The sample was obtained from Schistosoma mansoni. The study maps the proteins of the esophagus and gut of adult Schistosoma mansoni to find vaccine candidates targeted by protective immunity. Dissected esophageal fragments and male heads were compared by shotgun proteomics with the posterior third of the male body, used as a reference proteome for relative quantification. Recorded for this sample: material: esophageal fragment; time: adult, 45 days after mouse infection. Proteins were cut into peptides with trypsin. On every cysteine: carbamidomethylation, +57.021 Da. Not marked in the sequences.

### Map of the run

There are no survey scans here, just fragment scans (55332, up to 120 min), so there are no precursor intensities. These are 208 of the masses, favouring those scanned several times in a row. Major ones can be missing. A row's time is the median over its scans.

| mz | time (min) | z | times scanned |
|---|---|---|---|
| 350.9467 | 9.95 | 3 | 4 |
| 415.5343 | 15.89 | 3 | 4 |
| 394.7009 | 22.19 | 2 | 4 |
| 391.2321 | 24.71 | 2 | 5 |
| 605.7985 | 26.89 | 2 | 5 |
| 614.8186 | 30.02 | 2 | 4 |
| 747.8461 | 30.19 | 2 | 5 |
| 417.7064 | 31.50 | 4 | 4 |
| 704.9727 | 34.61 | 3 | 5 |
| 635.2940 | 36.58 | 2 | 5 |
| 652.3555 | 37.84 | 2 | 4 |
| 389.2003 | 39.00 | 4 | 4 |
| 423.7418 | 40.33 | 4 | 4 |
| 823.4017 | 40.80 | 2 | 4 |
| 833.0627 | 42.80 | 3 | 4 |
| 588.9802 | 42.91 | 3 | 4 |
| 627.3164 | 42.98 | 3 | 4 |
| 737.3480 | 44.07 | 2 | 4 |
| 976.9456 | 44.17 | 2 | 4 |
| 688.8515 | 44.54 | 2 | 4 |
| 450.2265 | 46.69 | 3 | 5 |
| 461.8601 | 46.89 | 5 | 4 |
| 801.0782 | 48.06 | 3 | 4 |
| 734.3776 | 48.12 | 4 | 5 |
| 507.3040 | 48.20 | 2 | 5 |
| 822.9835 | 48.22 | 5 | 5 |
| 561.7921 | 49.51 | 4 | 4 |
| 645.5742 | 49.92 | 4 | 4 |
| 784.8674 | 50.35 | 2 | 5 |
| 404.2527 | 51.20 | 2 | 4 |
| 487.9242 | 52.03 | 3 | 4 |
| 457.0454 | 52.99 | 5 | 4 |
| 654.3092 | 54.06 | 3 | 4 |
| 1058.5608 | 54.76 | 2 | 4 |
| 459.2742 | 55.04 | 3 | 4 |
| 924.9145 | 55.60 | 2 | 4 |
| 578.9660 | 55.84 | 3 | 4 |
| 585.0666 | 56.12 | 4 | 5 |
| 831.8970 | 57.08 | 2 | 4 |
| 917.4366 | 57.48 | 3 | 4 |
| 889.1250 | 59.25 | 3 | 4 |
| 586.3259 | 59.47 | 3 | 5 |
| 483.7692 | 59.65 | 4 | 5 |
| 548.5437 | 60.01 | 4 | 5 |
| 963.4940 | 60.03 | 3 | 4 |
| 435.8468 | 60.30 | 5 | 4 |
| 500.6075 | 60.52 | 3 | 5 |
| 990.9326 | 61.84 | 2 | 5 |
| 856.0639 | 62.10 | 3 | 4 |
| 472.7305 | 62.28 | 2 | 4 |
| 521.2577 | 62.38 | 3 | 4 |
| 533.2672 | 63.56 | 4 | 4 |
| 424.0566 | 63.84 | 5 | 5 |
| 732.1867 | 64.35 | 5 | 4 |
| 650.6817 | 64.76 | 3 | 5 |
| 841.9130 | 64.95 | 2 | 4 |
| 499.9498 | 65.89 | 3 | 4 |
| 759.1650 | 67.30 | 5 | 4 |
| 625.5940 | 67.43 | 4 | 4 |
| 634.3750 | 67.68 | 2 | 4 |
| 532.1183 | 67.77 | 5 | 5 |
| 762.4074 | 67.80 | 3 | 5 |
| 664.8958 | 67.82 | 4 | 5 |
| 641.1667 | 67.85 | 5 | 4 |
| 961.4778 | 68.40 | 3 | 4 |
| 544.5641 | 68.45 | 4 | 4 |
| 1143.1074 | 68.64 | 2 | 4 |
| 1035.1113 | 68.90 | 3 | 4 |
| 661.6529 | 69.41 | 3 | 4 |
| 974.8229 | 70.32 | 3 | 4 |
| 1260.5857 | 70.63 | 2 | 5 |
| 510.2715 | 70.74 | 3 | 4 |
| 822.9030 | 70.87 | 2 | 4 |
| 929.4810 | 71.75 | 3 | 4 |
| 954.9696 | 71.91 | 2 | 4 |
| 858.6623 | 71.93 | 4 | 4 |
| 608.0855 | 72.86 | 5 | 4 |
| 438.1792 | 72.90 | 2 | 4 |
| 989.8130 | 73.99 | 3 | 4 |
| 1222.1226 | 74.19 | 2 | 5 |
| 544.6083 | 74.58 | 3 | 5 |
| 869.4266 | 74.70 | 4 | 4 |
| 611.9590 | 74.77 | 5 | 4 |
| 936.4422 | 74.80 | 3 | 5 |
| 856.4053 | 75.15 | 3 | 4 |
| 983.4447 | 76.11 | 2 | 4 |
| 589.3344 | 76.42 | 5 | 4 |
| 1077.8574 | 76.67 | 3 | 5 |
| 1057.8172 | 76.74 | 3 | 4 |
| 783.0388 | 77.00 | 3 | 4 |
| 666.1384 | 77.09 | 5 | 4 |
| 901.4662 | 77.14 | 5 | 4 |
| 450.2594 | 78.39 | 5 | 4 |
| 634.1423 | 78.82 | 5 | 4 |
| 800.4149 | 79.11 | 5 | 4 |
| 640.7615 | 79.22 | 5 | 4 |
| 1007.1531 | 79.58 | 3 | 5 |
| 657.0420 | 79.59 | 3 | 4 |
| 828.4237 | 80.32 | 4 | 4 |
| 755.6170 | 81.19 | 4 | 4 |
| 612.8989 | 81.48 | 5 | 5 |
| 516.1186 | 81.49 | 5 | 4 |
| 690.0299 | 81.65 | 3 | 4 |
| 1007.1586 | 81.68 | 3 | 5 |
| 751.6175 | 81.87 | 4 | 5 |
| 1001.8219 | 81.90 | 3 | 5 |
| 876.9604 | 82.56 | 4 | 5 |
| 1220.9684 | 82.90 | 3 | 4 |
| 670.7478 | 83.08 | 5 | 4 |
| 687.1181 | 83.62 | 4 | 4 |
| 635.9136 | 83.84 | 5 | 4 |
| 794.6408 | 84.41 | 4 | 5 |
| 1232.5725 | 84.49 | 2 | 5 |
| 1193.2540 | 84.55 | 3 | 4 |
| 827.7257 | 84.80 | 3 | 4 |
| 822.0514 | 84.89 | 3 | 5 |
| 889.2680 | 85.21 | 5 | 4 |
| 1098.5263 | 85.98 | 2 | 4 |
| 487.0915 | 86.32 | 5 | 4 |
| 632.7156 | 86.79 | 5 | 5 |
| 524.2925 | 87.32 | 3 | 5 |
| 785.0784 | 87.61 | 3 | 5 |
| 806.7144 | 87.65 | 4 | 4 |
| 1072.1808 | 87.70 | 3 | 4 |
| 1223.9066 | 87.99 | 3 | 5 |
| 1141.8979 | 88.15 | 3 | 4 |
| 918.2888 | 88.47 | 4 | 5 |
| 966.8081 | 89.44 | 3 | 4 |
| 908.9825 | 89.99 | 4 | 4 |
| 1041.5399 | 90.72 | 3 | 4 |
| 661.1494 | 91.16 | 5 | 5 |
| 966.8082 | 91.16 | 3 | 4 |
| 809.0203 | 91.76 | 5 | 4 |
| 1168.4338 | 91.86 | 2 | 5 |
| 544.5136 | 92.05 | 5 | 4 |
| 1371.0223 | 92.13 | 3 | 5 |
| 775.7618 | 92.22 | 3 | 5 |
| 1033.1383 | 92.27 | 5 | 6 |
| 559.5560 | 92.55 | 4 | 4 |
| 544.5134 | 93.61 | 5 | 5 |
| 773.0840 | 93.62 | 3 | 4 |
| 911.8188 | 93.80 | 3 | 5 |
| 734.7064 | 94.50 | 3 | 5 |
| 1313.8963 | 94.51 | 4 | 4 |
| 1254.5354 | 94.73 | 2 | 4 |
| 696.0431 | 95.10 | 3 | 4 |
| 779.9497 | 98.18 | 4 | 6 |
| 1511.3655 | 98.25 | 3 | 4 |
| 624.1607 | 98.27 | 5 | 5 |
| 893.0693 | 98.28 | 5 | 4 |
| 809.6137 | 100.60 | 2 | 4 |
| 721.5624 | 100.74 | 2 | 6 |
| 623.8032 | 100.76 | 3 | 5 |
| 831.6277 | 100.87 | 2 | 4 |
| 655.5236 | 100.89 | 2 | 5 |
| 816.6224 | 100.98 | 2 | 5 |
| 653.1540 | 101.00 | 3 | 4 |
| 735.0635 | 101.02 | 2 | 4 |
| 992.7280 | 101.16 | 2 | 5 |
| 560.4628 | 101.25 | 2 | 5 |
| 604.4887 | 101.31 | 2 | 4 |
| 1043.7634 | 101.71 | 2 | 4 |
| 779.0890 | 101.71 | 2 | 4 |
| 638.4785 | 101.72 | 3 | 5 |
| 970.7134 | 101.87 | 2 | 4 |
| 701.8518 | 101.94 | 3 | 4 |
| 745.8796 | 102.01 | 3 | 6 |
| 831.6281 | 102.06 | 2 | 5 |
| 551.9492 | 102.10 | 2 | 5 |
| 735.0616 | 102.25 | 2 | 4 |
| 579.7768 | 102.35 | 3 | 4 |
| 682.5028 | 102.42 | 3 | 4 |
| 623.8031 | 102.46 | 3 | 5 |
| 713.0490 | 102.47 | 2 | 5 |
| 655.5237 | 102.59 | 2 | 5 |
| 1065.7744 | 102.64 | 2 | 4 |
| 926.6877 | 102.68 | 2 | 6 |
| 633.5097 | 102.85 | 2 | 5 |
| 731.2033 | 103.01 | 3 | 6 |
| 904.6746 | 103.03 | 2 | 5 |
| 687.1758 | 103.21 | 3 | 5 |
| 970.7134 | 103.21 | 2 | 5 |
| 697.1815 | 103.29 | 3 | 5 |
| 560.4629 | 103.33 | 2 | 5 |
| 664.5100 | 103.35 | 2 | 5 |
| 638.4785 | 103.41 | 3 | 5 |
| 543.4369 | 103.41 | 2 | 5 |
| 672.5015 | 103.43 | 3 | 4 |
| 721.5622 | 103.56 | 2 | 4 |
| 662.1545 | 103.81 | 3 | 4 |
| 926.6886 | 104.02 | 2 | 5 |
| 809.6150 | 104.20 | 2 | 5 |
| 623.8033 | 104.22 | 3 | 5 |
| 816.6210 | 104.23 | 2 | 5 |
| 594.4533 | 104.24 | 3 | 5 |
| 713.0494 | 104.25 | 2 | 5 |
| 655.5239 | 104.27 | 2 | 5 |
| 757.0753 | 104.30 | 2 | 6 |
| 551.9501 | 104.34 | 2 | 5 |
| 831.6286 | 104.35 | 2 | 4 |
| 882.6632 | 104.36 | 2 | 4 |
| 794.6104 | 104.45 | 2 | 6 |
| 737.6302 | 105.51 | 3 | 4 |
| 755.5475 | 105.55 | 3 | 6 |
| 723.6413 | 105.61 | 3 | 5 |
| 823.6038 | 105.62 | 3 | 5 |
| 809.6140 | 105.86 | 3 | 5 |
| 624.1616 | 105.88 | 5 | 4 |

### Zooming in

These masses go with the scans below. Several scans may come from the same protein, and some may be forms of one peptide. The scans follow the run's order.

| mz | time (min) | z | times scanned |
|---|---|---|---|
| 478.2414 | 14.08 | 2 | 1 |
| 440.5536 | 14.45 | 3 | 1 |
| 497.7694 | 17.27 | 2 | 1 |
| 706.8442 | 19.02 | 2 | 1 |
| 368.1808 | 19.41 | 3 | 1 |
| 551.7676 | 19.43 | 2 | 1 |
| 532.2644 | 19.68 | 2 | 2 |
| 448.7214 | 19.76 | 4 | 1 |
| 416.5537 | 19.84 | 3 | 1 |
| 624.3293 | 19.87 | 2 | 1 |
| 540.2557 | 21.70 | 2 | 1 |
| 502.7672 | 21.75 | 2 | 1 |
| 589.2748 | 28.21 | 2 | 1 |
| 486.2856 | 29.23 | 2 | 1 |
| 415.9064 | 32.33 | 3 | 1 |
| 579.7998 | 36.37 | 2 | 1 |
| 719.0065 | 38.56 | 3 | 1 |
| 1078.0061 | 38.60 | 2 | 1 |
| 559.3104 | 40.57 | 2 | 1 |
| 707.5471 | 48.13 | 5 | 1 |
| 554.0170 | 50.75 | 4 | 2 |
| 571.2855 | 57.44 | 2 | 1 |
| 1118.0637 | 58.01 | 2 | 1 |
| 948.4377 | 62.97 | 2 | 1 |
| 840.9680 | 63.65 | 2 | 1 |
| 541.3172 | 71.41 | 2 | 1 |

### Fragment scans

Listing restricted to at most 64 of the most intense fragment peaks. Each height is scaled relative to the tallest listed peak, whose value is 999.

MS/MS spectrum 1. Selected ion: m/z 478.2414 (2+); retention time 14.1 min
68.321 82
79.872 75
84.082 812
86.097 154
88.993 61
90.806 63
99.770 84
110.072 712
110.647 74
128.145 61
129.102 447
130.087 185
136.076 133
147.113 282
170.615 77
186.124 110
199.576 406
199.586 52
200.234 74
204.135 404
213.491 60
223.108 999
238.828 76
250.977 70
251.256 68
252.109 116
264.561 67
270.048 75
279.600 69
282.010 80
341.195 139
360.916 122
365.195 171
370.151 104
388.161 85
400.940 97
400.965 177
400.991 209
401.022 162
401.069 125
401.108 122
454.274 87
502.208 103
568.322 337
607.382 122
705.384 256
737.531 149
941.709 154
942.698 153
Peptide candidates: {"SYHNLHGK": "very strong"}
Source protein: Centrosomal protein of 162 kDa (A0A3Q0KD41)
Labelled peaks: 84.08: imm. K-NH3 | 86.10: imm. L/I | 110.07: imm. H | 129.10: y(1)-H2O | 130.09: y(1)-NH3 | 136.08: imm. Y | 147.11: y(1) | 186.12: y(2)-H2O | 204.14: y(2) | 223.11: a(2) | 252.11: internal-HN | 341.20: y(3) | 365.20: internal-HNL | 370.15: b(3)-H2O | 388.16: b(3) | 454.27: y(4) | 502.21: b(4) | 568.32: y(5) | 705.38: y(6)

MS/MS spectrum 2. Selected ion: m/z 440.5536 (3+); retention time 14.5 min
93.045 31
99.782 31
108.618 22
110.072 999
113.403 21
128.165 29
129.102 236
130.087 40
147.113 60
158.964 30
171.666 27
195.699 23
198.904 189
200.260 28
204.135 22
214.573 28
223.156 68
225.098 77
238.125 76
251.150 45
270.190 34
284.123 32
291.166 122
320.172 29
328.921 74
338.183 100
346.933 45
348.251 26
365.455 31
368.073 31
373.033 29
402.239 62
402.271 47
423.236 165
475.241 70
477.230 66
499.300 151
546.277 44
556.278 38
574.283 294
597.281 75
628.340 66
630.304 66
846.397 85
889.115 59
Peptide candidates: {"HSSHKDEPINR": "strong"}
Source protein: Centrosomal protein of 162 kDa (A0A3Q0KD41)
Labelled peaks: 110.07: imm. H | 225.10: b(2) | 402.24: y(3) | 499.30: y(4) | 628.34: y(5)

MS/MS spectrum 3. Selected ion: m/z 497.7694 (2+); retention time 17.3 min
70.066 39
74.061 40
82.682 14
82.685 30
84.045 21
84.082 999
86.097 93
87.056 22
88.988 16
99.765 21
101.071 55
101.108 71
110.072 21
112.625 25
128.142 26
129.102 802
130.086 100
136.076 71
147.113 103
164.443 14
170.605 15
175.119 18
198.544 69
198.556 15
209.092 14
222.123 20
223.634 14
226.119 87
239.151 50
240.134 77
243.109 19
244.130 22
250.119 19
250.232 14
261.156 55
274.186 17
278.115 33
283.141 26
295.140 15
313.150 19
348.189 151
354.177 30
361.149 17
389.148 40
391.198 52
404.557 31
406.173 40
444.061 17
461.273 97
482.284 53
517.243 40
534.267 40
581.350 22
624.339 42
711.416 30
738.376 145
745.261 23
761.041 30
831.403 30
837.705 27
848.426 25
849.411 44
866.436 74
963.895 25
Peptide candidates: {"KQNYLSNK": "very strong"}
Source protein: Centrosomal protein of 162 kDa (A0A3Q0KD41)
Labelled peaks: 84.05: imm. Q-NH3 | 84.08: imm. K-NH3 | 86.10: imm. L/I | 87.06: imm. N | 101.07: imm. Q | 101.11: a(1) | 129.10: y(1)-H2O | 130.09: y(1)-NH3 | 136.08: imm. Y | 147.11: y(1) | 239.15: b(2)-H2O | 240.13: b(2)-NH3 | 244.13: y(2)-NH3 | 261.16: y(2) | 348.19: y(3) | 354.18: b(3)-NH3 | 391.20: internal-NYL | 406.17: internal-QNY | 461.27: y(4) | 517.24: b(4)-NH3 | 534.27: b(4) | 624.34: y(5) | 738.38: y(6) | 831.40: b(7)-NH3 | 848.43: b(7) | 849.41: y(7)-NH3 | 866.44: y(7)

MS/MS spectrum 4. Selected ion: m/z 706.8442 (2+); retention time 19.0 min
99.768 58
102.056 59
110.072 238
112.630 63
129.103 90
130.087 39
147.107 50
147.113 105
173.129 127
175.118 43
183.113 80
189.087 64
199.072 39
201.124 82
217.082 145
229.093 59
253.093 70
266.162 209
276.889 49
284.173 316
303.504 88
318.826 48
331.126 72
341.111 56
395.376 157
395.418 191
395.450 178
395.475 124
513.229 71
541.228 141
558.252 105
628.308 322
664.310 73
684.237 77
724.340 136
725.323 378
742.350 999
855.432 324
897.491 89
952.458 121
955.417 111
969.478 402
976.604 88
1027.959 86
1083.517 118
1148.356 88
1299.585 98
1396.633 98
Peptide candidates: {"ISENNINTQDHK": "very strong"}
Source protein: Centrosomal protein of 162 kDa (A0A3Q0KD41)
Labelled peaks: 102.06: imm. E | 110.07: imm. H | 129.10: y(1)-H2O | 130.09: y(1)-NH3 | 147.11: y(1) | 173.13: a(2) | 183.11: b(2)-H2O | 189.09: internal-SE-CO | 199.07: internal-SE-H2O | 201.12: b(2) | 217.08: internal-SE | 229.09: internal-NN | 253.09: internal-DH | 266.16: y(2)-H2O | 284.17: y(2) | 331.13: internal-SEN | 541.23: b(5)-NH3 | 558.25: b(5) | 628.31: y(5) | 724.34: y(6)-H2O | 725.32: y(6)-NH3 | 742.35: y(6) | 855.43: y(7) | 952.46: y(8)-NH3 | 969.48: y(8) | 1083.52: y(9) | 1299.59: y(11)

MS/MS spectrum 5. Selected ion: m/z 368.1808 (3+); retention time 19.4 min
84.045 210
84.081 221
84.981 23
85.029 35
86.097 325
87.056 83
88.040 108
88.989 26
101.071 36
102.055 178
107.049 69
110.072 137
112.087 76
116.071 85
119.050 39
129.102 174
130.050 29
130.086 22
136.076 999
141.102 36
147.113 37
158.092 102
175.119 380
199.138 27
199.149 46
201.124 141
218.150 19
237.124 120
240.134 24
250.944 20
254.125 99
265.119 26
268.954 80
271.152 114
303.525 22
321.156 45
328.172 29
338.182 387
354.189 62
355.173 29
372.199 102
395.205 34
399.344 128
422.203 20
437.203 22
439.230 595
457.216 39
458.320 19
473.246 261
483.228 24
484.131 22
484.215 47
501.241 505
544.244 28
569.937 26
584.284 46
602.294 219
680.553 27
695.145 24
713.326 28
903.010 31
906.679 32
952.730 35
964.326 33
Peptide candidates: {"NRTEYTYR": "very strong"}
Source protein: Centrosomal protein of 162 kDa (A0A3Q0KD41)
Labelled peaks: 84.05: imm. E-H2O | 87.06: a(1) | 102.06: imm. E | 112.09: imm. R-NH3 | 136.08: imm. Y | 158.09: y(1)-NH3 | 175.12: y(1) | 237.12: internal-YT-CO | 254.13: b(2)-NH3 | 265.12: internal-YT | 271.15: b(2) | 321.16: y(2)-NH3 | 338.18: y(2) | 354.19: b(3)-H2O | 355.17: b(3)-NH3 | 372.20: b(3) | 422.20: y(3)-NH3 | 439.23: y(3) | 473.25: a(4) | 483.23: b(4)-H2O | 484.22: b(4)-NH3 | 501.24: b(4) | 584.28: y(4)-H2O | 602.29: y(4) | 713.33: y(5)-H2O

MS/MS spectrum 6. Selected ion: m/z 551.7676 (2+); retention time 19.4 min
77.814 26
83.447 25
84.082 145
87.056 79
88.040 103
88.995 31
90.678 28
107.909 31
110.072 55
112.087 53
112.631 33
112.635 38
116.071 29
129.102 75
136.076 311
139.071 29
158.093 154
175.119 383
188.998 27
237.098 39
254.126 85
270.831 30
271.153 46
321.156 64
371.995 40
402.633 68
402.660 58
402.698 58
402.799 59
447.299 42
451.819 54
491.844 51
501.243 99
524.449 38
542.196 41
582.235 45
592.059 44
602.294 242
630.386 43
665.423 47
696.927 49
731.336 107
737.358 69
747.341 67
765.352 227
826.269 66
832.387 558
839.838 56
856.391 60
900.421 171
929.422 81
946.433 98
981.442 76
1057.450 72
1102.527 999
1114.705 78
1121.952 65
Same neutral mass as scan 5, in a different charge state and at about the same time. Recurring here: scan 5's b(2), b(4), y(1) and y(4).
Peptide candidates: {"NRTEYTYR": "very strong"}
Source protein: Centrosomal protein of 162 kDa (A0A3Q0KD41)
Labelled peaks: 87.06: a(1) | 112.09: imm. R-NH3 | 136.08: imm. Y | 158.09: y(1)-NH3 | 175.12: y(1) | 254.13: b(2)-NH3 | 271.15: b(2) | 321.16: y(2)-NH3 | 501.24: b(4) | 602.29: y(4) | 731.34: y(5) | 737.36: a(6) | 747.34: b(6)-H2O | 765.35: b(6) | 832.39: y(6) | 1102.53: parent

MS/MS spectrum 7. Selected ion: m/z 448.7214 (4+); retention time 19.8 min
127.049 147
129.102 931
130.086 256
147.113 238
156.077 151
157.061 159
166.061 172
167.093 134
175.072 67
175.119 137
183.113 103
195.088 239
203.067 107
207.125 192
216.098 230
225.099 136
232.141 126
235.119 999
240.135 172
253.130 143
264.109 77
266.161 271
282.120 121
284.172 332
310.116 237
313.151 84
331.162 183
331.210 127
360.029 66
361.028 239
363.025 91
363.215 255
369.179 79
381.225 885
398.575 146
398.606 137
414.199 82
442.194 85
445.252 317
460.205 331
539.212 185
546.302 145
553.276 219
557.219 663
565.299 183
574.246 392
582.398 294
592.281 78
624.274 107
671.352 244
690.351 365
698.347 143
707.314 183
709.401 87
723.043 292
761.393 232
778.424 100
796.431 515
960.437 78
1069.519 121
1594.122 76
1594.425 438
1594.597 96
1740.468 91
Peptide candidates: {"KSDENIN(+0.98)GHSNLTPHK": "strong"}
Source protein: Centrosomal protein of 162 kDa (A0A3Q0KD41)
Labelled peaks: 129.10: y(1)-H2O | 130.09: y(1)-NH3 | 147.11: y(1) | 264.11: internal-GHS-H2O | 266.16: y(2)-H2O | 282.12: internal-GHS | 284.17: y(2) | 310.12: internal-N(+0.98)GH | 313.15: b(3)-H2O | 331.16: b(3) | 363.22: y(3)-H2O | 369.18: y(10)+++ | 381.23: y(3) | 442.19: b(4)-H2O | 460.21: b(4) | 553.28: y(10)++ | 557.22: b(5)-NH3 | 574.25: b(5) | 709.40: y(6) | 778.42: y(7)-H2O | 796.43: y(7)

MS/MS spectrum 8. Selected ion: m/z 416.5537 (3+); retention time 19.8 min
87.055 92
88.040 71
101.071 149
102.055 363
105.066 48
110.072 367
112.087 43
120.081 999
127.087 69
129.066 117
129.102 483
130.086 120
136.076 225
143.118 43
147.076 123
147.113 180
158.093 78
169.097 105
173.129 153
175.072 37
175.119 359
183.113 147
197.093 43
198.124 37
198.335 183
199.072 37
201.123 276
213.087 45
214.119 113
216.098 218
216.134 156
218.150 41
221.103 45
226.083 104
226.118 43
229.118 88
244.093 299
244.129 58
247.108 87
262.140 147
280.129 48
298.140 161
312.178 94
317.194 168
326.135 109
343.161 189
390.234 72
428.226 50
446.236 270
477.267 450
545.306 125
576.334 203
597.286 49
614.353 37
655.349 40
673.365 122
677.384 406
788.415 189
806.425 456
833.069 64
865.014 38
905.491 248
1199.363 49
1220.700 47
Peptide candidates: {"VNEVETVSKDK": "very strong"}
Source protein: Centrosomal protein of 162 kDa (A0A3Q0KD41)
Labelled peaks: 87.06: imm. N | 88.04: imm. D | 102.06: imm. E | 129.10: y(1)-H2O | 130.09: y(1)-NH3 | 147.11: y(1) | 197.09: b(2)-NH3 | 214.12: b(2) | 244.13: y(2)-H2O | 262.14: y(2) | 326.14: b(3)-NH3 | 343.16: b(3) | 390.23: y(3) | 477.27: y(4) | 576.33: y(5) | 677.38: y(6) | 788.42: y(7)-H2O | 806.43: y(7) | 905.49: y(8)

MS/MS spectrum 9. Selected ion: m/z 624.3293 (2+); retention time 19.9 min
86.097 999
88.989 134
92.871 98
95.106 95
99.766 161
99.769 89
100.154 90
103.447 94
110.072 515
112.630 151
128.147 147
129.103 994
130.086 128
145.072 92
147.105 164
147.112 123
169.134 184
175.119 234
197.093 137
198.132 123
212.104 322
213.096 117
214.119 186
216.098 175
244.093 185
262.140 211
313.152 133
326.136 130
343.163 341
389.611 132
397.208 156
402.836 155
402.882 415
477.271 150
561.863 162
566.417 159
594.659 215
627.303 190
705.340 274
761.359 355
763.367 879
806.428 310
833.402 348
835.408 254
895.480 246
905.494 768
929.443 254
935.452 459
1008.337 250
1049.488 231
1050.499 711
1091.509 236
The same neutral mass as scan 8, in a different charge state and at about the same time. Shared peaks include that scan's b(2), b(3), y(1), y(2), y(4), y(7) and y(8).
Peptide candidates: {"VNEVETVSKDK": "very strong"}
Source protein: Centrosomal protein of 162 kDa (A0A3Q0KD41)
Labelled peaks: 129.10: y(1)-H2O | 130.09: y(1)-NH3 | 147.11: y(1) | 197.09: b(2)-NH3 | 214.12: b(2) | 262.14: y(2) | 326.14: b(3)-NH3 | 343.16: b(3) | 477.27: y(4) | 806.43: y(7) | 905.49: y(8)

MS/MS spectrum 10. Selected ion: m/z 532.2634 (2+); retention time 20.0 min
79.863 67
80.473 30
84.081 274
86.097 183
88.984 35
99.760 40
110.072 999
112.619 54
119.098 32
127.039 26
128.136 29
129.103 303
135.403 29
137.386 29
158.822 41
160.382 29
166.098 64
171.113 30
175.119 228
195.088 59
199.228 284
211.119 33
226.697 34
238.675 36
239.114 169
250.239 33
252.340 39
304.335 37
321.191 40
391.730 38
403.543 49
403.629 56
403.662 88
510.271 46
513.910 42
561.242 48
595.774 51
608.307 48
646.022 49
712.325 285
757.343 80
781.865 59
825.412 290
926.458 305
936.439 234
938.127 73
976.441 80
Peptide candidates: {"HTISSAYER": "very strong"}
Source protein: Actin bundling/missing in metastasis-related (A0A3Q0KRD8)
Labelled peaks: 86.10: imm. L/I | 110.07: imm. H | 175.12: y(1) | 211.12: a(2) | 239.11: b(2) | 712.33: y(6) | 825.41: y(7) | 926.46: y(8)

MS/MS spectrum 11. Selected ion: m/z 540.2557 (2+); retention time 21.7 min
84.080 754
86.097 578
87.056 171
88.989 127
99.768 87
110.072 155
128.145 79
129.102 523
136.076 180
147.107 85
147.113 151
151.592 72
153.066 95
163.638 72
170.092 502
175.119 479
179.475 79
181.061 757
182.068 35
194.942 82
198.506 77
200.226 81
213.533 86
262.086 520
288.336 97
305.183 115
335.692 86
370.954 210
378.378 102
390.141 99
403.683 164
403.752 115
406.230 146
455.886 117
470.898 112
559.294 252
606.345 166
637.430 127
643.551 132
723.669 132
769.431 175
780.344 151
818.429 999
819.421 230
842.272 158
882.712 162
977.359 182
Peptide candidates: {"NM(+15.99)PDSLTSAK": "very strong"}
Source protein: Centrosomal protein of 162 kDa (A0A3Q0KD41)
Labelled peaks: 84.08: imm. K-NH3 | 86.10: imm. L/I | 87.06: a(1) | 129.10: y(1)-H2O | 147.11: y(1) | 262.09: b(2) | 305.18: y(3) | 406.23: y(4) | 606.35: y(6) | 818.43: y(8)

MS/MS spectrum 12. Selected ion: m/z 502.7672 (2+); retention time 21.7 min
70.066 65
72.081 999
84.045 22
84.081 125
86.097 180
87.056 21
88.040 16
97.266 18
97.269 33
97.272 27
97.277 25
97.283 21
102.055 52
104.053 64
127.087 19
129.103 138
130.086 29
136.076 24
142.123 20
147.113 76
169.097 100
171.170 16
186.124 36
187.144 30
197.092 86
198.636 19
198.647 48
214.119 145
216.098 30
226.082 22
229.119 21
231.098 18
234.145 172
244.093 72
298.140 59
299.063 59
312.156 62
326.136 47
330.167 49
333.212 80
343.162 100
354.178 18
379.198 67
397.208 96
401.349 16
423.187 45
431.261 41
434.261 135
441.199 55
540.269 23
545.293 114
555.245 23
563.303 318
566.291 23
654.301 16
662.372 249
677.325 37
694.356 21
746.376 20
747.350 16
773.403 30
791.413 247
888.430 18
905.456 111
Relative to scan 8, the neutral mass is about 243.12 Da lighter. The peaks in common include that scan's b(2), b(3) and y(1). Shifted by that mass: scan 8's y(4) to 234.15 (y(2) here), y(5) to 333.21 (y(3) here), y(6) to 434.26 (y(4) here), y(7) to 563.30 (y(5) here), y(8) to 662.37 (y(6) here).
Peptide candidates: {"VNEVETVSK": "very strong"}
Source protein: Centrosomal protein of 162 kDa (A0A3Q0KD41)
Labelled peaks: 72.08: imm. V | 84.05: imm. E-H2O | 84.08: imm. K-NH3 | 87.06: imm. N | 102.06: imm. E | 129.10: y(1)-H2O | 130.09: y(1)-NH3 | 147.11: y(1) | 186.12: a(2) | 197.09: b(2)-NH3 | 214.12: b(2) | 216.10: internal-NE-CO | 226.08: internal-NE-H2O | 229.12: internal-EV | 231.10: internal-ET | 234.15: y(2) | 244.09: internal-NE | 312.16: internal-VET-H2O | 326.14: b(3)-NH3 | 330.17: internal-VET | 333.21: y(3) | 343.16: b(3) | 434.26: y(4) | 545.29: y(5)-H2O | 563.30: y(5) | 662.37: y(6) | 773.40: y(7)-H2O | 791.41: y(7) | 888.43: y(8)-NH3 | 905.46: y(8)

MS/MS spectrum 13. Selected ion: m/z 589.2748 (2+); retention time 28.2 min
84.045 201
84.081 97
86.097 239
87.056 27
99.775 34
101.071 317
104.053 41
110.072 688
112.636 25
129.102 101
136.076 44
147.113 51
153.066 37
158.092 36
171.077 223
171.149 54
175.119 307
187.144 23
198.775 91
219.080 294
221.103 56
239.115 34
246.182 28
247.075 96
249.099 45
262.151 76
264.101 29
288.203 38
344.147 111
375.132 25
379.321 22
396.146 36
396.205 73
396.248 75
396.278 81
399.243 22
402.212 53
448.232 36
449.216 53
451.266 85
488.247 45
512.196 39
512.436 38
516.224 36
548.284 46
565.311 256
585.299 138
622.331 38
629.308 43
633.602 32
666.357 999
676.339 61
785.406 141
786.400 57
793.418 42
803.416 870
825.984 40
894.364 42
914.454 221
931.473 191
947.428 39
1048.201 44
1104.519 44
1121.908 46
Peptide candidates: {"DMQHTNYLR": "very strong"}
Source protein: Centrosomal protein of 162 kDa (A0A3Q0KD41)
Labelled peaks: 84.05: imm. Q-NH3 | 86.10: imm. L/I | 87.06: imm. N | 101.07: imm. Q | 104.05: imm. M | 110.07: imm. H | 136.08: imm. Y | 158.09: y(1)-NH3 | 175.12: y(1) | 219.08: a(2) | 221.10: internal-HT-H2O | 239.12: internal-HT | 247.08: b(2) | 288.20: y(2) | 375.13: b(3) | 402.21: y(6)++ | 451.27: y(3) | 512.20: b(4) | 516.22: internal-HTNY | 548.28: y(4)-NH3 | 565.31: y(4) | 666.36: y(5) | 785.41: y(6)-H2O | 803.42: y(6) | 914.45: y(7)-NH3 | 931.47: y(7)

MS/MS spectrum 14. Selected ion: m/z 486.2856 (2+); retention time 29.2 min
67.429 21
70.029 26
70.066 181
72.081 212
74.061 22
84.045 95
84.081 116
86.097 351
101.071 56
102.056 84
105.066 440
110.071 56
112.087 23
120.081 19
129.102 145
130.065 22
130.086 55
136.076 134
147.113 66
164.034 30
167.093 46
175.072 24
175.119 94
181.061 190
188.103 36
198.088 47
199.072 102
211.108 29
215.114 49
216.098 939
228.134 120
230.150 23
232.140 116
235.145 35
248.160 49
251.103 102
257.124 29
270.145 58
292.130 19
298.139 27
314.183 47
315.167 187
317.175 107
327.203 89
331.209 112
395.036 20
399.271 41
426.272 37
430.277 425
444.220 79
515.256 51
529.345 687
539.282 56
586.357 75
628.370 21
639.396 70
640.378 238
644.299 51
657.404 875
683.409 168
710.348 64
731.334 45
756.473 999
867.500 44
Peptide candidates: {"SQVQVVVGR": "very strong"}
Source protein: Centrosomal protein of 162 kDa (A0A3Q0KD41)
Labelled peaks: 72.08: imm. V | 84.05: imm. Q-NH3 | 101.07: imm. Q | 112.09: imm. R-NH3 | 175.12: y(1) | 188.10: a(2) | 198.09: b(2)-H2O | 199.07: b(2)-NH3 | 215.11: y(2)-NH3 | 216.10: b(2) | 228.13: internal-QV | 232.14: y(2) | 298.14: b(3)-NH3 | 314.18: y(3)-NH3 | 315.17: b(3) | 327.20: internal-VQV | 331.21: y(3) | 426.27: internal-VQVV | 430.28: y(4) | 529.35: y(5) | 640.38: y(6)-NH3 | 657.40: y(6) | 756.47: y(7) | 867.50: y(8)-NH3

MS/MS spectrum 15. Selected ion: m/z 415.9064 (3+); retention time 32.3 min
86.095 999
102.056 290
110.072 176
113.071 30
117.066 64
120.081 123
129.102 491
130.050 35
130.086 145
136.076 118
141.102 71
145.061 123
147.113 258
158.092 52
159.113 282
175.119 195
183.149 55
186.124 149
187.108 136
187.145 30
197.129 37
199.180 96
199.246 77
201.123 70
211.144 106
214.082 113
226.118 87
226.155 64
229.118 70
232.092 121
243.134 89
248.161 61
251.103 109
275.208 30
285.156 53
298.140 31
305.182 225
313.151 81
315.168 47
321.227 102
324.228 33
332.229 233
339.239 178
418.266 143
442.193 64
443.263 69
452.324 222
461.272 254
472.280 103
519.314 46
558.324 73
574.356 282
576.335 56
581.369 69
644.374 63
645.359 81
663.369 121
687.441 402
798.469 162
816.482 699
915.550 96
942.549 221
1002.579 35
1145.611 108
Peptide candidates: {"VSGSVELLEGKK": "very strong"}
Source protein: Centrosomal protein of 162 kDa (A0A3Q0KD41)
Labelled peaks: 86.10: imm. L/I | 102.06: imm. E | 117.07: internal-SG-CO | 129.10: y(1)-H2O | 130.09: y(1)-NH3 | 145.06: internal-SG | 147.11: y(1) | 159.11: a(2) | 186.12: internal-GK | 187.11: b(2) | 201.12: internal-VE-CO | 214.08: internal-SGS-H2O | 226.12: b(3)-H2O | 229.12: internal-VE | 232.09: internal-SGS | 243.13: internal-EL | 275.21: y(2) | 313.15: b(4)-H2O | 315.17: internal-EGK | 332.23: y(3) | 443.26: y(4)-H2O | 461.27: y(4) | 574.36: y(5) | 687.44: y(6) | 798.47: y(7)-H2O | 816.48: y(7) | 915.55: y(8) | 1002.58: y(9)

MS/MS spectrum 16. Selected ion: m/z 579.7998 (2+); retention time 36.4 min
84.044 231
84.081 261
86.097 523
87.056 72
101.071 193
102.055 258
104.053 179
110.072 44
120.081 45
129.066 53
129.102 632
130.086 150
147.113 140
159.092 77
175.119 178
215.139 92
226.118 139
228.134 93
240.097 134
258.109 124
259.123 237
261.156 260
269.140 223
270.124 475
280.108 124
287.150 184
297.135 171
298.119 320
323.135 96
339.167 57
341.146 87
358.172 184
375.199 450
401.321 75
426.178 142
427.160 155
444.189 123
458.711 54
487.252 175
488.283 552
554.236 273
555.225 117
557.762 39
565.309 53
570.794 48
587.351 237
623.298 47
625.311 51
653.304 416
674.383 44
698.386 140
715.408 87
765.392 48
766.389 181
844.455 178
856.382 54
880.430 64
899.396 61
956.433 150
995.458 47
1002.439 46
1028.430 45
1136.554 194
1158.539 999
Peptide candidates: {"QWEQVINNK": "very strong"}
Source protein: Centrosomal protein of 162 kDa (A0A3Q0KD41)
Labelled peaks: 84.04: imm. E-H2O | 84.08: imm. K-NH3 | 86.10: imm. L/I | 87.06: imm. N | 101.07: a(1) | 102.06: imm. E | 129.10: y(1)-H2O | 130.09: y(1)-NH3 | 147.11: y(1) | 159.09: imm. W | 228.13: internal-QV | 240.10: internal-EQ-H2O | 258.11: internal-EQ | 261.16: y(2) | 287.15: a(2) | 297.14: b(2)-H2O | 298.12: b(2)-NH3 | 358.17: y(3)-NH3 | 375.20: y(3) | 426.18: b(3)-H2O | 427.16: b(3)-NH3 | 444.19: b(3) | 488.28: y(4) | 554.24: b(4)-H2O | 555.23: b(4)-NH3 | 570.79: parent-H2O++ | 587.35: y(5) | 653.30: b(5)-H2O | 698.39: y(6)-NH3 | 715.41: y(6) | 766.39: b(6)-H2O | 844.46: y(7) | 880.43: b(7)-H2O | 995.46: b(8)-NH3

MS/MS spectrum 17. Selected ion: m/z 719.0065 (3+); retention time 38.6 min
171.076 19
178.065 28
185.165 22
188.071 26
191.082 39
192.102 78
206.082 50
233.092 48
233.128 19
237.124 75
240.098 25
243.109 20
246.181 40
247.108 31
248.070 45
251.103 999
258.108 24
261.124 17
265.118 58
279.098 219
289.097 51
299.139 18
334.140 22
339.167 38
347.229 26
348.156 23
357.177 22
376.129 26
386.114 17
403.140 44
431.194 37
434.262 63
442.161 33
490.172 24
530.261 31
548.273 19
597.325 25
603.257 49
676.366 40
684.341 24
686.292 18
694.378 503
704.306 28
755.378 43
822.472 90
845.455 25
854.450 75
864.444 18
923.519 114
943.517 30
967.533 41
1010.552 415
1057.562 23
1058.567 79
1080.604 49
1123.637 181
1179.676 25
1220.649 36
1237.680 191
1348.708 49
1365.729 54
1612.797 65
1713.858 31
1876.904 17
Peptide candidates: {"DYYTSCQNLSTKPYSTVK": "very strong"}
Source protein: Centrosomal protein of 162 kDa (A0A3Q0KD41)
Labelled peaks: 233.13: internal-PY-CO | 237.12: internal-YT-CO | 243.11: internal-QN | 246.18: y(2) | 247.11: internal-YT-H2O | 248.07: internal-SC | 251.10: a(2) | 261.12: internal-PY | 265.12: internal-YT | 279.10: b(2) | 289.10: internal-CQ | 347.23: y(3) | 348.16: internal-PYS | 376.13: internal-SCQ | 403.14: internal-CQN | 434.26: y(4) | 442.16: b(3) | 490.17: internal-SCQN | 548.27: internal-PYSTV | 597.33: y(5) | 676.37: y(6)-H2O | 694.38: y(6) | 822.47: y(7) | 923.52: y(8) | 1010.55: y(9) | 1123.64: y(10) | 1220.65: y(11)-NH3 | 1237.68: y(11) | 1348.71: y(12)-NH3 | 1365.73: y(12) | 1612.80: y(14) | 1713.86: y(15) | 1876.90: y(16)

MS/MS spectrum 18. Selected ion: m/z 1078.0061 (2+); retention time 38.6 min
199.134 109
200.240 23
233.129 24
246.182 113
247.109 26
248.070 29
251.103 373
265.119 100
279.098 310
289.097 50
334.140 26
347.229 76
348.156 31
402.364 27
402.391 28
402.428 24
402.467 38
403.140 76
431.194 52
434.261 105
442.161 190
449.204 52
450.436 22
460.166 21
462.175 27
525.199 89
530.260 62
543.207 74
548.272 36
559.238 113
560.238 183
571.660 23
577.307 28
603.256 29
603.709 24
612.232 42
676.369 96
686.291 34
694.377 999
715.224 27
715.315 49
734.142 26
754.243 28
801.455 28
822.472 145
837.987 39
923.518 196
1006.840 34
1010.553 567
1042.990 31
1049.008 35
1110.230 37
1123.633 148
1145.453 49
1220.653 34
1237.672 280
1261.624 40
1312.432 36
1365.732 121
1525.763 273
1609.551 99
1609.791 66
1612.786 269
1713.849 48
Same neutral mass as scan 17, in a different charge state and at about the same time. Recurring here: scan 17's y(7), y(8), y(9), y(10), y(11), y(12), y(14) and y(15).
Peptide candidates: {"DYYTSCQNLSTKPYSTVK": "very strong"}
Source protein: Centrosomal protein of 162 kDa (A0A3Q0KD41)
Labelled peaks: 246.18: y(2) | 247.11: internal-YT-H2O | 248.07: internal-SC | 251.10: a(2) | 265.12: internal-YT | 279.10: b(2) | 289.10: internal-CQ | 347.23: y(3) | 348.16: internal-PYS | 403.14: internal-CQN | 434.26: y(4) | 442.16: b(3) | 449.20: internal-PYST | 525.20: b(4)-H2O | 543.21: b(4) | 548.27: internal-PYSTV | 612.23: b(5)-H2O | 676.37: y(6)-H2O | 694.38: y(6) | 822.47: y(7) | 923.52: y(8) | 1010.55: y(9) | 1123.63: y(10) | 1145.45: b(9) | 1220.65: y(11)-NH3 | 1237.67: y(11) | 1365.73: y(12) | 1525.76: y(13) | 1612.79: y(14) | 1713.85: y(15)

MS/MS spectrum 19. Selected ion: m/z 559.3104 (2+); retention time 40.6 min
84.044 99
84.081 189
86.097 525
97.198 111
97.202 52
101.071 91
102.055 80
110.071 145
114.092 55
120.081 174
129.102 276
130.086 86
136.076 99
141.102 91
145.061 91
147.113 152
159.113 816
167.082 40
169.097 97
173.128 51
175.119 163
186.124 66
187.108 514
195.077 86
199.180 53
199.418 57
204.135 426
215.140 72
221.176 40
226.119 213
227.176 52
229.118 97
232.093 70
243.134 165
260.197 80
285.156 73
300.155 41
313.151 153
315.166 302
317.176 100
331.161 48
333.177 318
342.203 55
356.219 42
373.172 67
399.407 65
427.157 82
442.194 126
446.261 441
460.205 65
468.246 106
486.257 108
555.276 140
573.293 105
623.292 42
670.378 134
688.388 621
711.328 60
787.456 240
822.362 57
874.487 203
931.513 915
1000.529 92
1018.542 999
Relative to scan 15, this peptide measures about 128.09 Da lighter. Shared peaks include that scan's b(2) and y(1). Shifted by that mass: that scan's y(3) to 204.14 (y(2) here), y(4) to 333.18 (y(3) here), y(5) to 446.26 (y(4) here), y(7) to 688.39 (y(6) here), y(8) to 787.46 (y(7) here).
Peptide candidates: {"VSGSVELLEGK": "very strong"}
Source protein: Centrosomal protein of 162 kDa (A0A3Q0KD41)
Labelled peaks: 84.04: imm. E-H2O | 84.08: imm. K-NH3 | 86.10: imm. L/I | 102.06: imm. E | 129.10: y(1)-H2O | 130.09: y(1)-NH3 | 145.06: internal-SG | 147.11: y(1) | 159.11: a(2) | 169.10: b(2)-H2O | 186.12: y(2)-H2O | 187.11: b(2) | 199.18: internal-LL-CO | 204.14: y(2) | 215.14: internal-EL-CO | 226.12: b(3)-H2O | 227.18: internal-LL | 229.12: internal-VE | 232.09: internal-SGS | 243.13: internal-EL | 300.16: internal-LEG | 313.15: b(4)-H2O | 315.17: y(3)-H2O | 331.16: b(4) | 333.18: y(3) | 342.20: internal-VEL | 356.22: internal-ELL | 373.17: internal-GSVE | 446.26: y(4) | 670.38: y(6)-H2O | 688.39: y(6) | 787.46: y(7) | 874.49: y(8) | 931.51: y(9) | 1000.53: y(10)-H2O | 1018.54: y(10)

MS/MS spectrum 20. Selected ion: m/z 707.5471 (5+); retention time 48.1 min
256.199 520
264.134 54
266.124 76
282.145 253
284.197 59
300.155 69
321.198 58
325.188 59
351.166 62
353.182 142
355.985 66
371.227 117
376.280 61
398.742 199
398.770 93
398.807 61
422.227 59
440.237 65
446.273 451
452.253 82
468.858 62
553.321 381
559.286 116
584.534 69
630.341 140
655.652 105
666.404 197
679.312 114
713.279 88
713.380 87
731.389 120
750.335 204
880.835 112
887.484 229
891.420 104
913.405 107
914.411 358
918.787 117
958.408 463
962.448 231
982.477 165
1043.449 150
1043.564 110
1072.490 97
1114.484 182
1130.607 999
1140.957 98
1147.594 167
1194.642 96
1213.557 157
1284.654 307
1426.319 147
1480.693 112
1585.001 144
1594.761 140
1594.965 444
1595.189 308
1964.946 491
Peptide candidates: {"GSLDDQNIDLSPTTIGNEEIHHQSEHLIQHR": "weak"}
Source protein: Centrosomal protein of 162 kDa (A0A3Q0KD41), if the peptide is right
Labelled peaks: 422.23: y(3)-H2O | 440.24: y(3) | 553.32: y(4) | 666.40: y(5) | 713.28: b(7)-NH3 | 958.41: b(9) | 982.48: y(16)++ | 1147.59: y(9) | 1284.65: y(10)

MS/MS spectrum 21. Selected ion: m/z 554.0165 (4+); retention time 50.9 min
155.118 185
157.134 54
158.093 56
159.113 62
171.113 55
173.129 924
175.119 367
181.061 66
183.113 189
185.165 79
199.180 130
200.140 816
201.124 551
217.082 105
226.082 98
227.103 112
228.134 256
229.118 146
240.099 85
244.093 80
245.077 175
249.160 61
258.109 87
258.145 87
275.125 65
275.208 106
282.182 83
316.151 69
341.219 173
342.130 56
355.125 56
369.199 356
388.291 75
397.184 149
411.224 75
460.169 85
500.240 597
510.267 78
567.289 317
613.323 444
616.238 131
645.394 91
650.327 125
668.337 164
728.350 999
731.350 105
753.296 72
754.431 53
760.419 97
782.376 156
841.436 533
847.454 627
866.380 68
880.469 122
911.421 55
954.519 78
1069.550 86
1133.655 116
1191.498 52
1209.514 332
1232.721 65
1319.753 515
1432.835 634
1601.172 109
Peptide candidates: not identified
A peptide near this m/z would explain some peaks: NLLSVAYKNVVGARR (3+, m/z 553.99): 175.12: y(1) | 228.13: b(2) | 341.22: b(3) | 1133.66: y(10) | 1232.72: y(11) | 1319.75: y(12) | 1432.84: y(13)

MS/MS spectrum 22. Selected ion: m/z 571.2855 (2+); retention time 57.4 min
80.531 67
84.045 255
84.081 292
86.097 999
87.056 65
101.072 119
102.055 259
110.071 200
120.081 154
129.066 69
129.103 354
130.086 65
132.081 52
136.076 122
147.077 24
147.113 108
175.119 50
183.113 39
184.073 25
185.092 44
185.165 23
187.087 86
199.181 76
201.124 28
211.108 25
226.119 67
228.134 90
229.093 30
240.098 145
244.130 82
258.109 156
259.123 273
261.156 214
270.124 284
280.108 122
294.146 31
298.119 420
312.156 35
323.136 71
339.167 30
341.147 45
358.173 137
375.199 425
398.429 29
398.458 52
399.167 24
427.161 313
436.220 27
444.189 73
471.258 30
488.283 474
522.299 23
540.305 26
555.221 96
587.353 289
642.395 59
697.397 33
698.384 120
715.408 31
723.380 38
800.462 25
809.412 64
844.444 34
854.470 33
Compared with scan 16, this peptide measures about 17.03 Da lighter. Shared peaks include scan 16's y(1), y(2), y(3), y(4), y(5) and y(6). Shifted by that mass: that scan's b(3) to 427.16.
Peptide candidates: {"(-17.03)-QWEQVINNK": "very strong"}
Source protein: Centrosomal protein of 162 kDa (A0A3Q0KD41)
Labelled peaks: 84.05: a(1) | 84.08: imm. K-NH3 | 86.10: imm. L/I | 87.06: imm. N | 101.07: imm. Q | 102.06: imm. E | 129.10: y(1)-H2O | 130.09: y(1)-NH3 | 147.11: y(1) | 228.13: internal-QV | 229.09: internal-NN | 240.10: internal-EQ-H2O | 244.13: y(2)-NH3 | 258.11: internal-EQ | 261.16: y(2) | 270.12: a(2) | 280.11: b(2)-H2O | 298.12: b(2) | 358.17: y(3)-NH3 | 375.20: y(3) | 399.17: a(3) | 427.16: b(3) | 444.19: internal-WEQ | 471.26: y(4)-NH3 | 488.28: y(4) | 555.22: b(4) | 587.35: y(5) | 698.38: y(6)-NH3 | 715.41: y(6)

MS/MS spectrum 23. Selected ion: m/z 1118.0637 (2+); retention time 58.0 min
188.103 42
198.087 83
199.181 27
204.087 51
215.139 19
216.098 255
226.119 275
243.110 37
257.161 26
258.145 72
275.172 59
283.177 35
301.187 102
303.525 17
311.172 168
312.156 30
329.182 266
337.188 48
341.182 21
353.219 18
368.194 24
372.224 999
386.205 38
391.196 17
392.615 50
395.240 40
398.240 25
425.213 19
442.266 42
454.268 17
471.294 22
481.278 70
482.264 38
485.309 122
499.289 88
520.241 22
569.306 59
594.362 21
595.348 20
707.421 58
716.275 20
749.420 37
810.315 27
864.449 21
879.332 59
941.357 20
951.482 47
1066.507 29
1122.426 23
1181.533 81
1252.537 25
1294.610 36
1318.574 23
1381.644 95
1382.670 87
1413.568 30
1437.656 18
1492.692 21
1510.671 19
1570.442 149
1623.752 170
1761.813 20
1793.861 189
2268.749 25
Peptide candidates: {"NTLIGINQSLDDSDTYIPQK": "very strong"}
Source protein: Centrosomal protein of 162 kDa (A0A3Q0KD41)
Labelled peaks: 188.10: a(2) | 198.09: b(2)-H2O | 215.14: internal-TL | 216.10: b(2) | 226.12: internal-PQ | 243.11: internal-NQ | 257.16: y(2)-H2O | 258.15: y(2)-NH3 | 275.17: y(2) | 301.19: a(3) | 311.17: b(3)-H2O | 312.16: b(3)-NH3 | 329.18: b(3) | 372.22: y(3) | 398.24: internal-IGIN | 442.27: b(4) | 471.29: a(5) | 481.28: b(5)-H2O | 482.26: b(5)-NH3 | 485.31: y(4) | 499.29: b(5) | 594.36: b(6)-H2O | 595.35: b(6)-NH3 | 749.42: y(6) | 864.45: y(7) | 951.48: y(8) | 1066.51: y(9) | 1181.53: y(10) | 1294.61: y(11) | 1381.64: y(12) | 1492.69: y(13)-NH3 | 1623.75: y(14) | 1793.86: y(16)

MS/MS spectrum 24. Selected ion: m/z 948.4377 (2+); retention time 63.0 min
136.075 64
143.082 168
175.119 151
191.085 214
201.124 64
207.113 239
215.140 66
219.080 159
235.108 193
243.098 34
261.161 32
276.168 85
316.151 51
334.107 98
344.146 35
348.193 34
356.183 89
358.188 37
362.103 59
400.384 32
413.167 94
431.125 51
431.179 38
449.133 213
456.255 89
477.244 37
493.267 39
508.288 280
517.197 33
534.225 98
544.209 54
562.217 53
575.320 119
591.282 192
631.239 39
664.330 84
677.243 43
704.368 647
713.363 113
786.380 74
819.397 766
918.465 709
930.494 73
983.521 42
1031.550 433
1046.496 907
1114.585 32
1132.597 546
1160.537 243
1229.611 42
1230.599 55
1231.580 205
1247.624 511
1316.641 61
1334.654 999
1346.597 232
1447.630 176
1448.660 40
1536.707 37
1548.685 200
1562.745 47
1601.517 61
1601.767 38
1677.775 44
Peptide candidates: {"SMDDLSDTLVDLNNSTR": "very strong"}
Source protein: Centrosomal protein of 162 kDa (A0A3Q0KD41)
Labelled peaks: 175.12: y(1) | 191.09: a(2) | 201.12: internal-LS | 215.14: internal-TL | 219.08: b(2) | 276.17: y(2) | 316.15: internal-DLS | 334.11: b(3) | 344.15: internal-DDL | 362.10: internal-MDD | 431.13: b(4)-H2O | 431.18: internal-DDLS | 449.13: b(4) | 477.24: y(4) | 534.23: a(5) | 544.21: b(5)-H2O | 562.22: b(5) | 591.28: y(5) | 631.24: b(6)-H2O | 704.37: y(6) | 819.40: y(7) | 918.47: y(8) | 1031.55: y(9) | 1114.59: y(10)-H2O | 1132.60: y(10) | 1229.61: y(11)-H2O | 1230.60: y(11)-NH3 | 1247.62: y(11) | 1316.64: y(12)-H2O | 1334.65: y(12)

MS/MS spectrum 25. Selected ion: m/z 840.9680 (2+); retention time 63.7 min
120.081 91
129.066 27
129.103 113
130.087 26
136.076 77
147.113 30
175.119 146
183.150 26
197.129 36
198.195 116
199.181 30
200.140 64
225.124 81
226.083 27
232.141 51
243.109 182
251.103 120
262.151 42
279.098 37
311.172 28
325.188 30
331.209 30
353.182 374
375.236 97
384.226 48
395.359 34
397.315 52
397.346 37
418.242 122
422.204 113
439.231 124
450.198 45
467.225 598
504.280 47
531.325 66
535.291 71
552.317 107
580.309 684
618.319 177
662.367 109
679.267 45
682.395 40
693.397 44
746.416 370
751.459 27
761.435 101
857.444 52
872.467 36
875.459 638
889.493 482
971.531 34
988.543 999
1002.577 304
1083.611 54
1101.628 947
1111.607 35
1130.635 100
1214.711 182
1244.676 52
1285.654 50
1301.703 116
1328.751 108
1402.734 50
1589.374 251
Peptide candidates: {"(-17.03)-QLQNLLLEKNELSR": "very strong"}
Source protein: Centrosomal protein of 162 kDa (A0A3Q0KD41)
Labelled peaks: 175.12: y(1) | 197.13: a(2) | 225.12: b(2) | 243.11: internal-QN | 262.15: y(2) | 325.19: a(3) | 353.18: b(3) | 375.24: y(3) | 439.23: a(4) | 450.20: b(4)-NH3 | 467.23: b(4) | 504.28: y(4) | 552.32: a(5) | 580.31: b(5) | 618.32: y(5) | 693.40: b(6) | 746.42: y(6) | 857.44: y(7)-H2O | 875.46: y(7) | 988.54: y(8) | 1083.61: y(9)-H2O | 1101.63: y(9) | 1214.71: y(10) | 1328.75: y(11)
Further peaks fit a co-eluting peptide: DYTGNQIQVMLSVGR (2+, m/z 840.92): 232.14: y(2) | 279.10: b(2) | 331.21: y(3) | 418.24: y(4) | 531.33: y(5) | 662.37: y(6) | 679.27: b(6) | 761.44: y(7) | 889.49: y(8) | 1002.58: y(9) | 1130.64: y(10) | 1244.68: y(11) | 1301.70: y(12)

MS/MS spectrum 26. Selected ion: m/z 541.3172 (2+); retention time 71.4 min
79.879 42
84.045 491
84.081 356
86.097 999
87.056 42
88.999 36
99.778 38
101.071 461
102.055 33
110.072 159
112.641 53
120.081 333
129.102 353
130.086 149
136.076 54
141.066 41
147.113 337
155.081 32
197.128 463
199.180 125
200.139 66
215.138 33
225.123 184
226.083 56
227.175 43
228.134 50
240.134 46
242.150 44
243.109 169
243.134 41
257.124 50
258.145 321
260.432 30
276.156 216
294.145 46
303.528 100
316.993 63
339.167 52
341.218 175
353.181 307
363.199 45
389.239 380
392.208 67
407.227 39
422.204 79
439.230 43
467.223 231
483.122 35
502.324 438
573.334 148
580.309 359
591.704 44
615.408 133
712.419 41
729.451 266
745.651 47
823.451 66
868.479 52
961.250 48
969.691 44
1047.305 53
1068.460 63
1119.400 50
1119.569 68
Against scan 25, the neutral mass is about 599.30 Da lighter. Shared peaks include scan 25's b(2), b(3), b(4) and b(5). Shifted by that mass: scan 25's y(6) to 147.11 (y(1) here), y(7) to 276.16 (y(2) here), y(8) to 389.24 (y(3) here), y(9) to 502.32 (y(4) here), y(10) to 615.41 (y(5) here).
Peptide candidates: {"(-17.03)-QLQNLLLEK": "very strong"}
Source protein: Centrosomal protein of 162 kDa (A0A3Q0KD41)
Labelled peaks: 84.05: a(1) | 84.08: imm. K-NH3 | 86.10: imm. L/I | 87.06: imm. N | 101.07: imm. Q | 102.06: imm. E | 129.10: y(1)-H2O | 130.09: y(1)-NH3 | 147.11: y(1) | 197.13: a(2) | 199.18: internal-LL-CO | 200.14: internal-NL-CO | 215.14: internal-LE-CO | 225.12: b(2) | 227.18: internal-LL | 228.13: internal-NL | 242.15: internal-LQ | 243.11: internal-QN | 243.13: internal-LE | 258.15: y(2)-H2O | 276.16: y(2) | 341.22: internal-NLL | 353.18: b(3) | 389.24: y(3) | 439.23: a(4) | 467.22: b(4) | 502.32: y(4) | 580.31: b(5) | 615.41: y(5) | 712.42: y(6)-NH3 | 729.45: y(6)

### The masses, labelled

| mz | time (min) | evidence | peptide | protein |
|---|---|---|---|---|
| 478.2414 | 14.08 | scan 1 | SYHNLHGK | Centrosomal protein of 162 kDa (A0A3Q0KD41) |
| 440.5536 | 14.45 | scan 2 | HSSHKDEPINR | Centrosomal protein of 162 kDa (A0A3Q0KD41) |
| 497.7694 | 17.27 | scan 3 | KQNYLSNK | Centrosomal protein of 162 kDa (A0A3Q0KD41) |
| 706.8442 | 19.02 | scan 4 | ISENNINTQDHK | Centrosomal protein of 162 kDa (A0A3Q0KD41) |
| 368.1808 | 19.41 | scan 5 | NRTEYTYR | Centrosomal protein of 162 kDa (A0A3Q0KD41) |
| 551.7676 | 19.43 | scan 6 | NRTEYTYR | Centrosomal protein of 162 kDa (A0A3Q0KD41) |
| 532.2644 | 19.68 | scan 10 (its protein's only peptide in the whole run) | HTISSAYER | Actin bundling/missing in metastasis-related (A0A3Q0KRD8) (rests on one peptide) |
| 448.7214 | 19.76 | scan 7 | KSDENIN(+0.98)GHSNLTPHK | Centrosomal protein of 162 kDa (A0A3Q0KD41) |
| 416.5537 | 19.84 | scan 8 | VNEVETVSKDK | Centrosomal protein of 162 kDa (A0A3Q0KD41) |
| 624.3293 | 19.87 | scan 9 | VNEVETVSKDK | Centrosomal protein of 162 kDa (A0A3Q0KD41) |
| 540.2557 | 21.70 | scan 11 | NM(+15.99)PDSLTSAK | Centrosomal protein of 162 kDa (A0A3Q0KD41) |
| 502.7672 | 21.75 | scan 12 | VNEVETVSK | Centrosomal protein of 162 kDa (A0A3Q0KD41) |
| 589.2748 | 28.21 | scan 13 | DMQHTNYLR | Centrosomal protein of 162 kDa (A0A3Q0KD41) |
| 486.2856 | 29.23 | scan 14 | SQVQVVVGR | Centrosomal protein of 162 kDa (A0A3Q0KD41) |
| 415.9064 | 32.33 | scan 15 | VSGSVELLEGKK | Centrosomal protein of 162 kDa (A0A3Q0KD41) |
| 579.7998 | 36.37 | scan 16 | QWEQVINNK | Centrosomal protein of 162 kDa (A0A3Q0KD41) |
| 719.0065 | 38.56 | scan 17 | DYYTSCQNLSTKPYSTVK | Centrosomal protein of 162 kDa (A0A3Q0KD41) |
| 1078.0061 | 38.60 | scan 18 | DYYTSCQNLSTKPYSTVK | Centrosomal protein of 162 kDa (A0A3Q0KD41) |
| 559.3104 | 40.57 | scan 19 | VSGSVELLEGK | Centrosomal protein of 162 kDa (A0A3Q0KD41) |
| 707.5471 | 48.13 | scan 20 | GSLDDQNIDLSPTTIGNEEIHHQSEHLIQHR (uncertain) | Centrosomal protein of 162 kDa (A0A3Q0KD41), if the peptide is right |
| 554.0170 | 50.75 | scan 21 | unknown | - |
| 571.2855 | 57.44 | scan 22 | (-17.03)-QWEQVINNK | Centrosomal protein of 162 kDa (A0A3Q0KD41) |
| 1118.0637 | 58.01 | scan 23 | NTLIGINQSLDDSDTYIPQK | Centrosomal protein of 162 kDa (A0A3Q0KD41) |
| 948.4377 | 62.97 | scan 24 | SMDDLSDTLVDLNNSTR | Centrosomal protein of 162 kDa (A0A3Q0KD41) |
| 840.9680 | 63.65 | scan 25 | (-17.03)-QLQNLLLEKNELSR | Centrosomal protein of 162 kDa (A0A3Q0KD41) |
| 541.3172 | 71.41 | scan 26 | (-17.03)-QLQNLLLEK | Centrosomal protein of 162 kDa (A0A3Q0KD41) |

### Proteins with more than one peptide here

- Scans 1, 2, 3, 4, 5, 6, 7, 8, 9, 11, 12, 13, 14, 15, 16, 17, 18, 19, 22, 23, 24, 25 and 26: 19 peptides of Centrosomal protein of 162 kDa (A0A3Q0KD41). These scans cover residues 38-48, 165-180, 248-256, 311-318, 388-401, 415-422, 425-435, 474-493, 499-539, 575-591, 645-653, 746-763 and 785-793 of its 847 residues. Scan 20 may belong here too.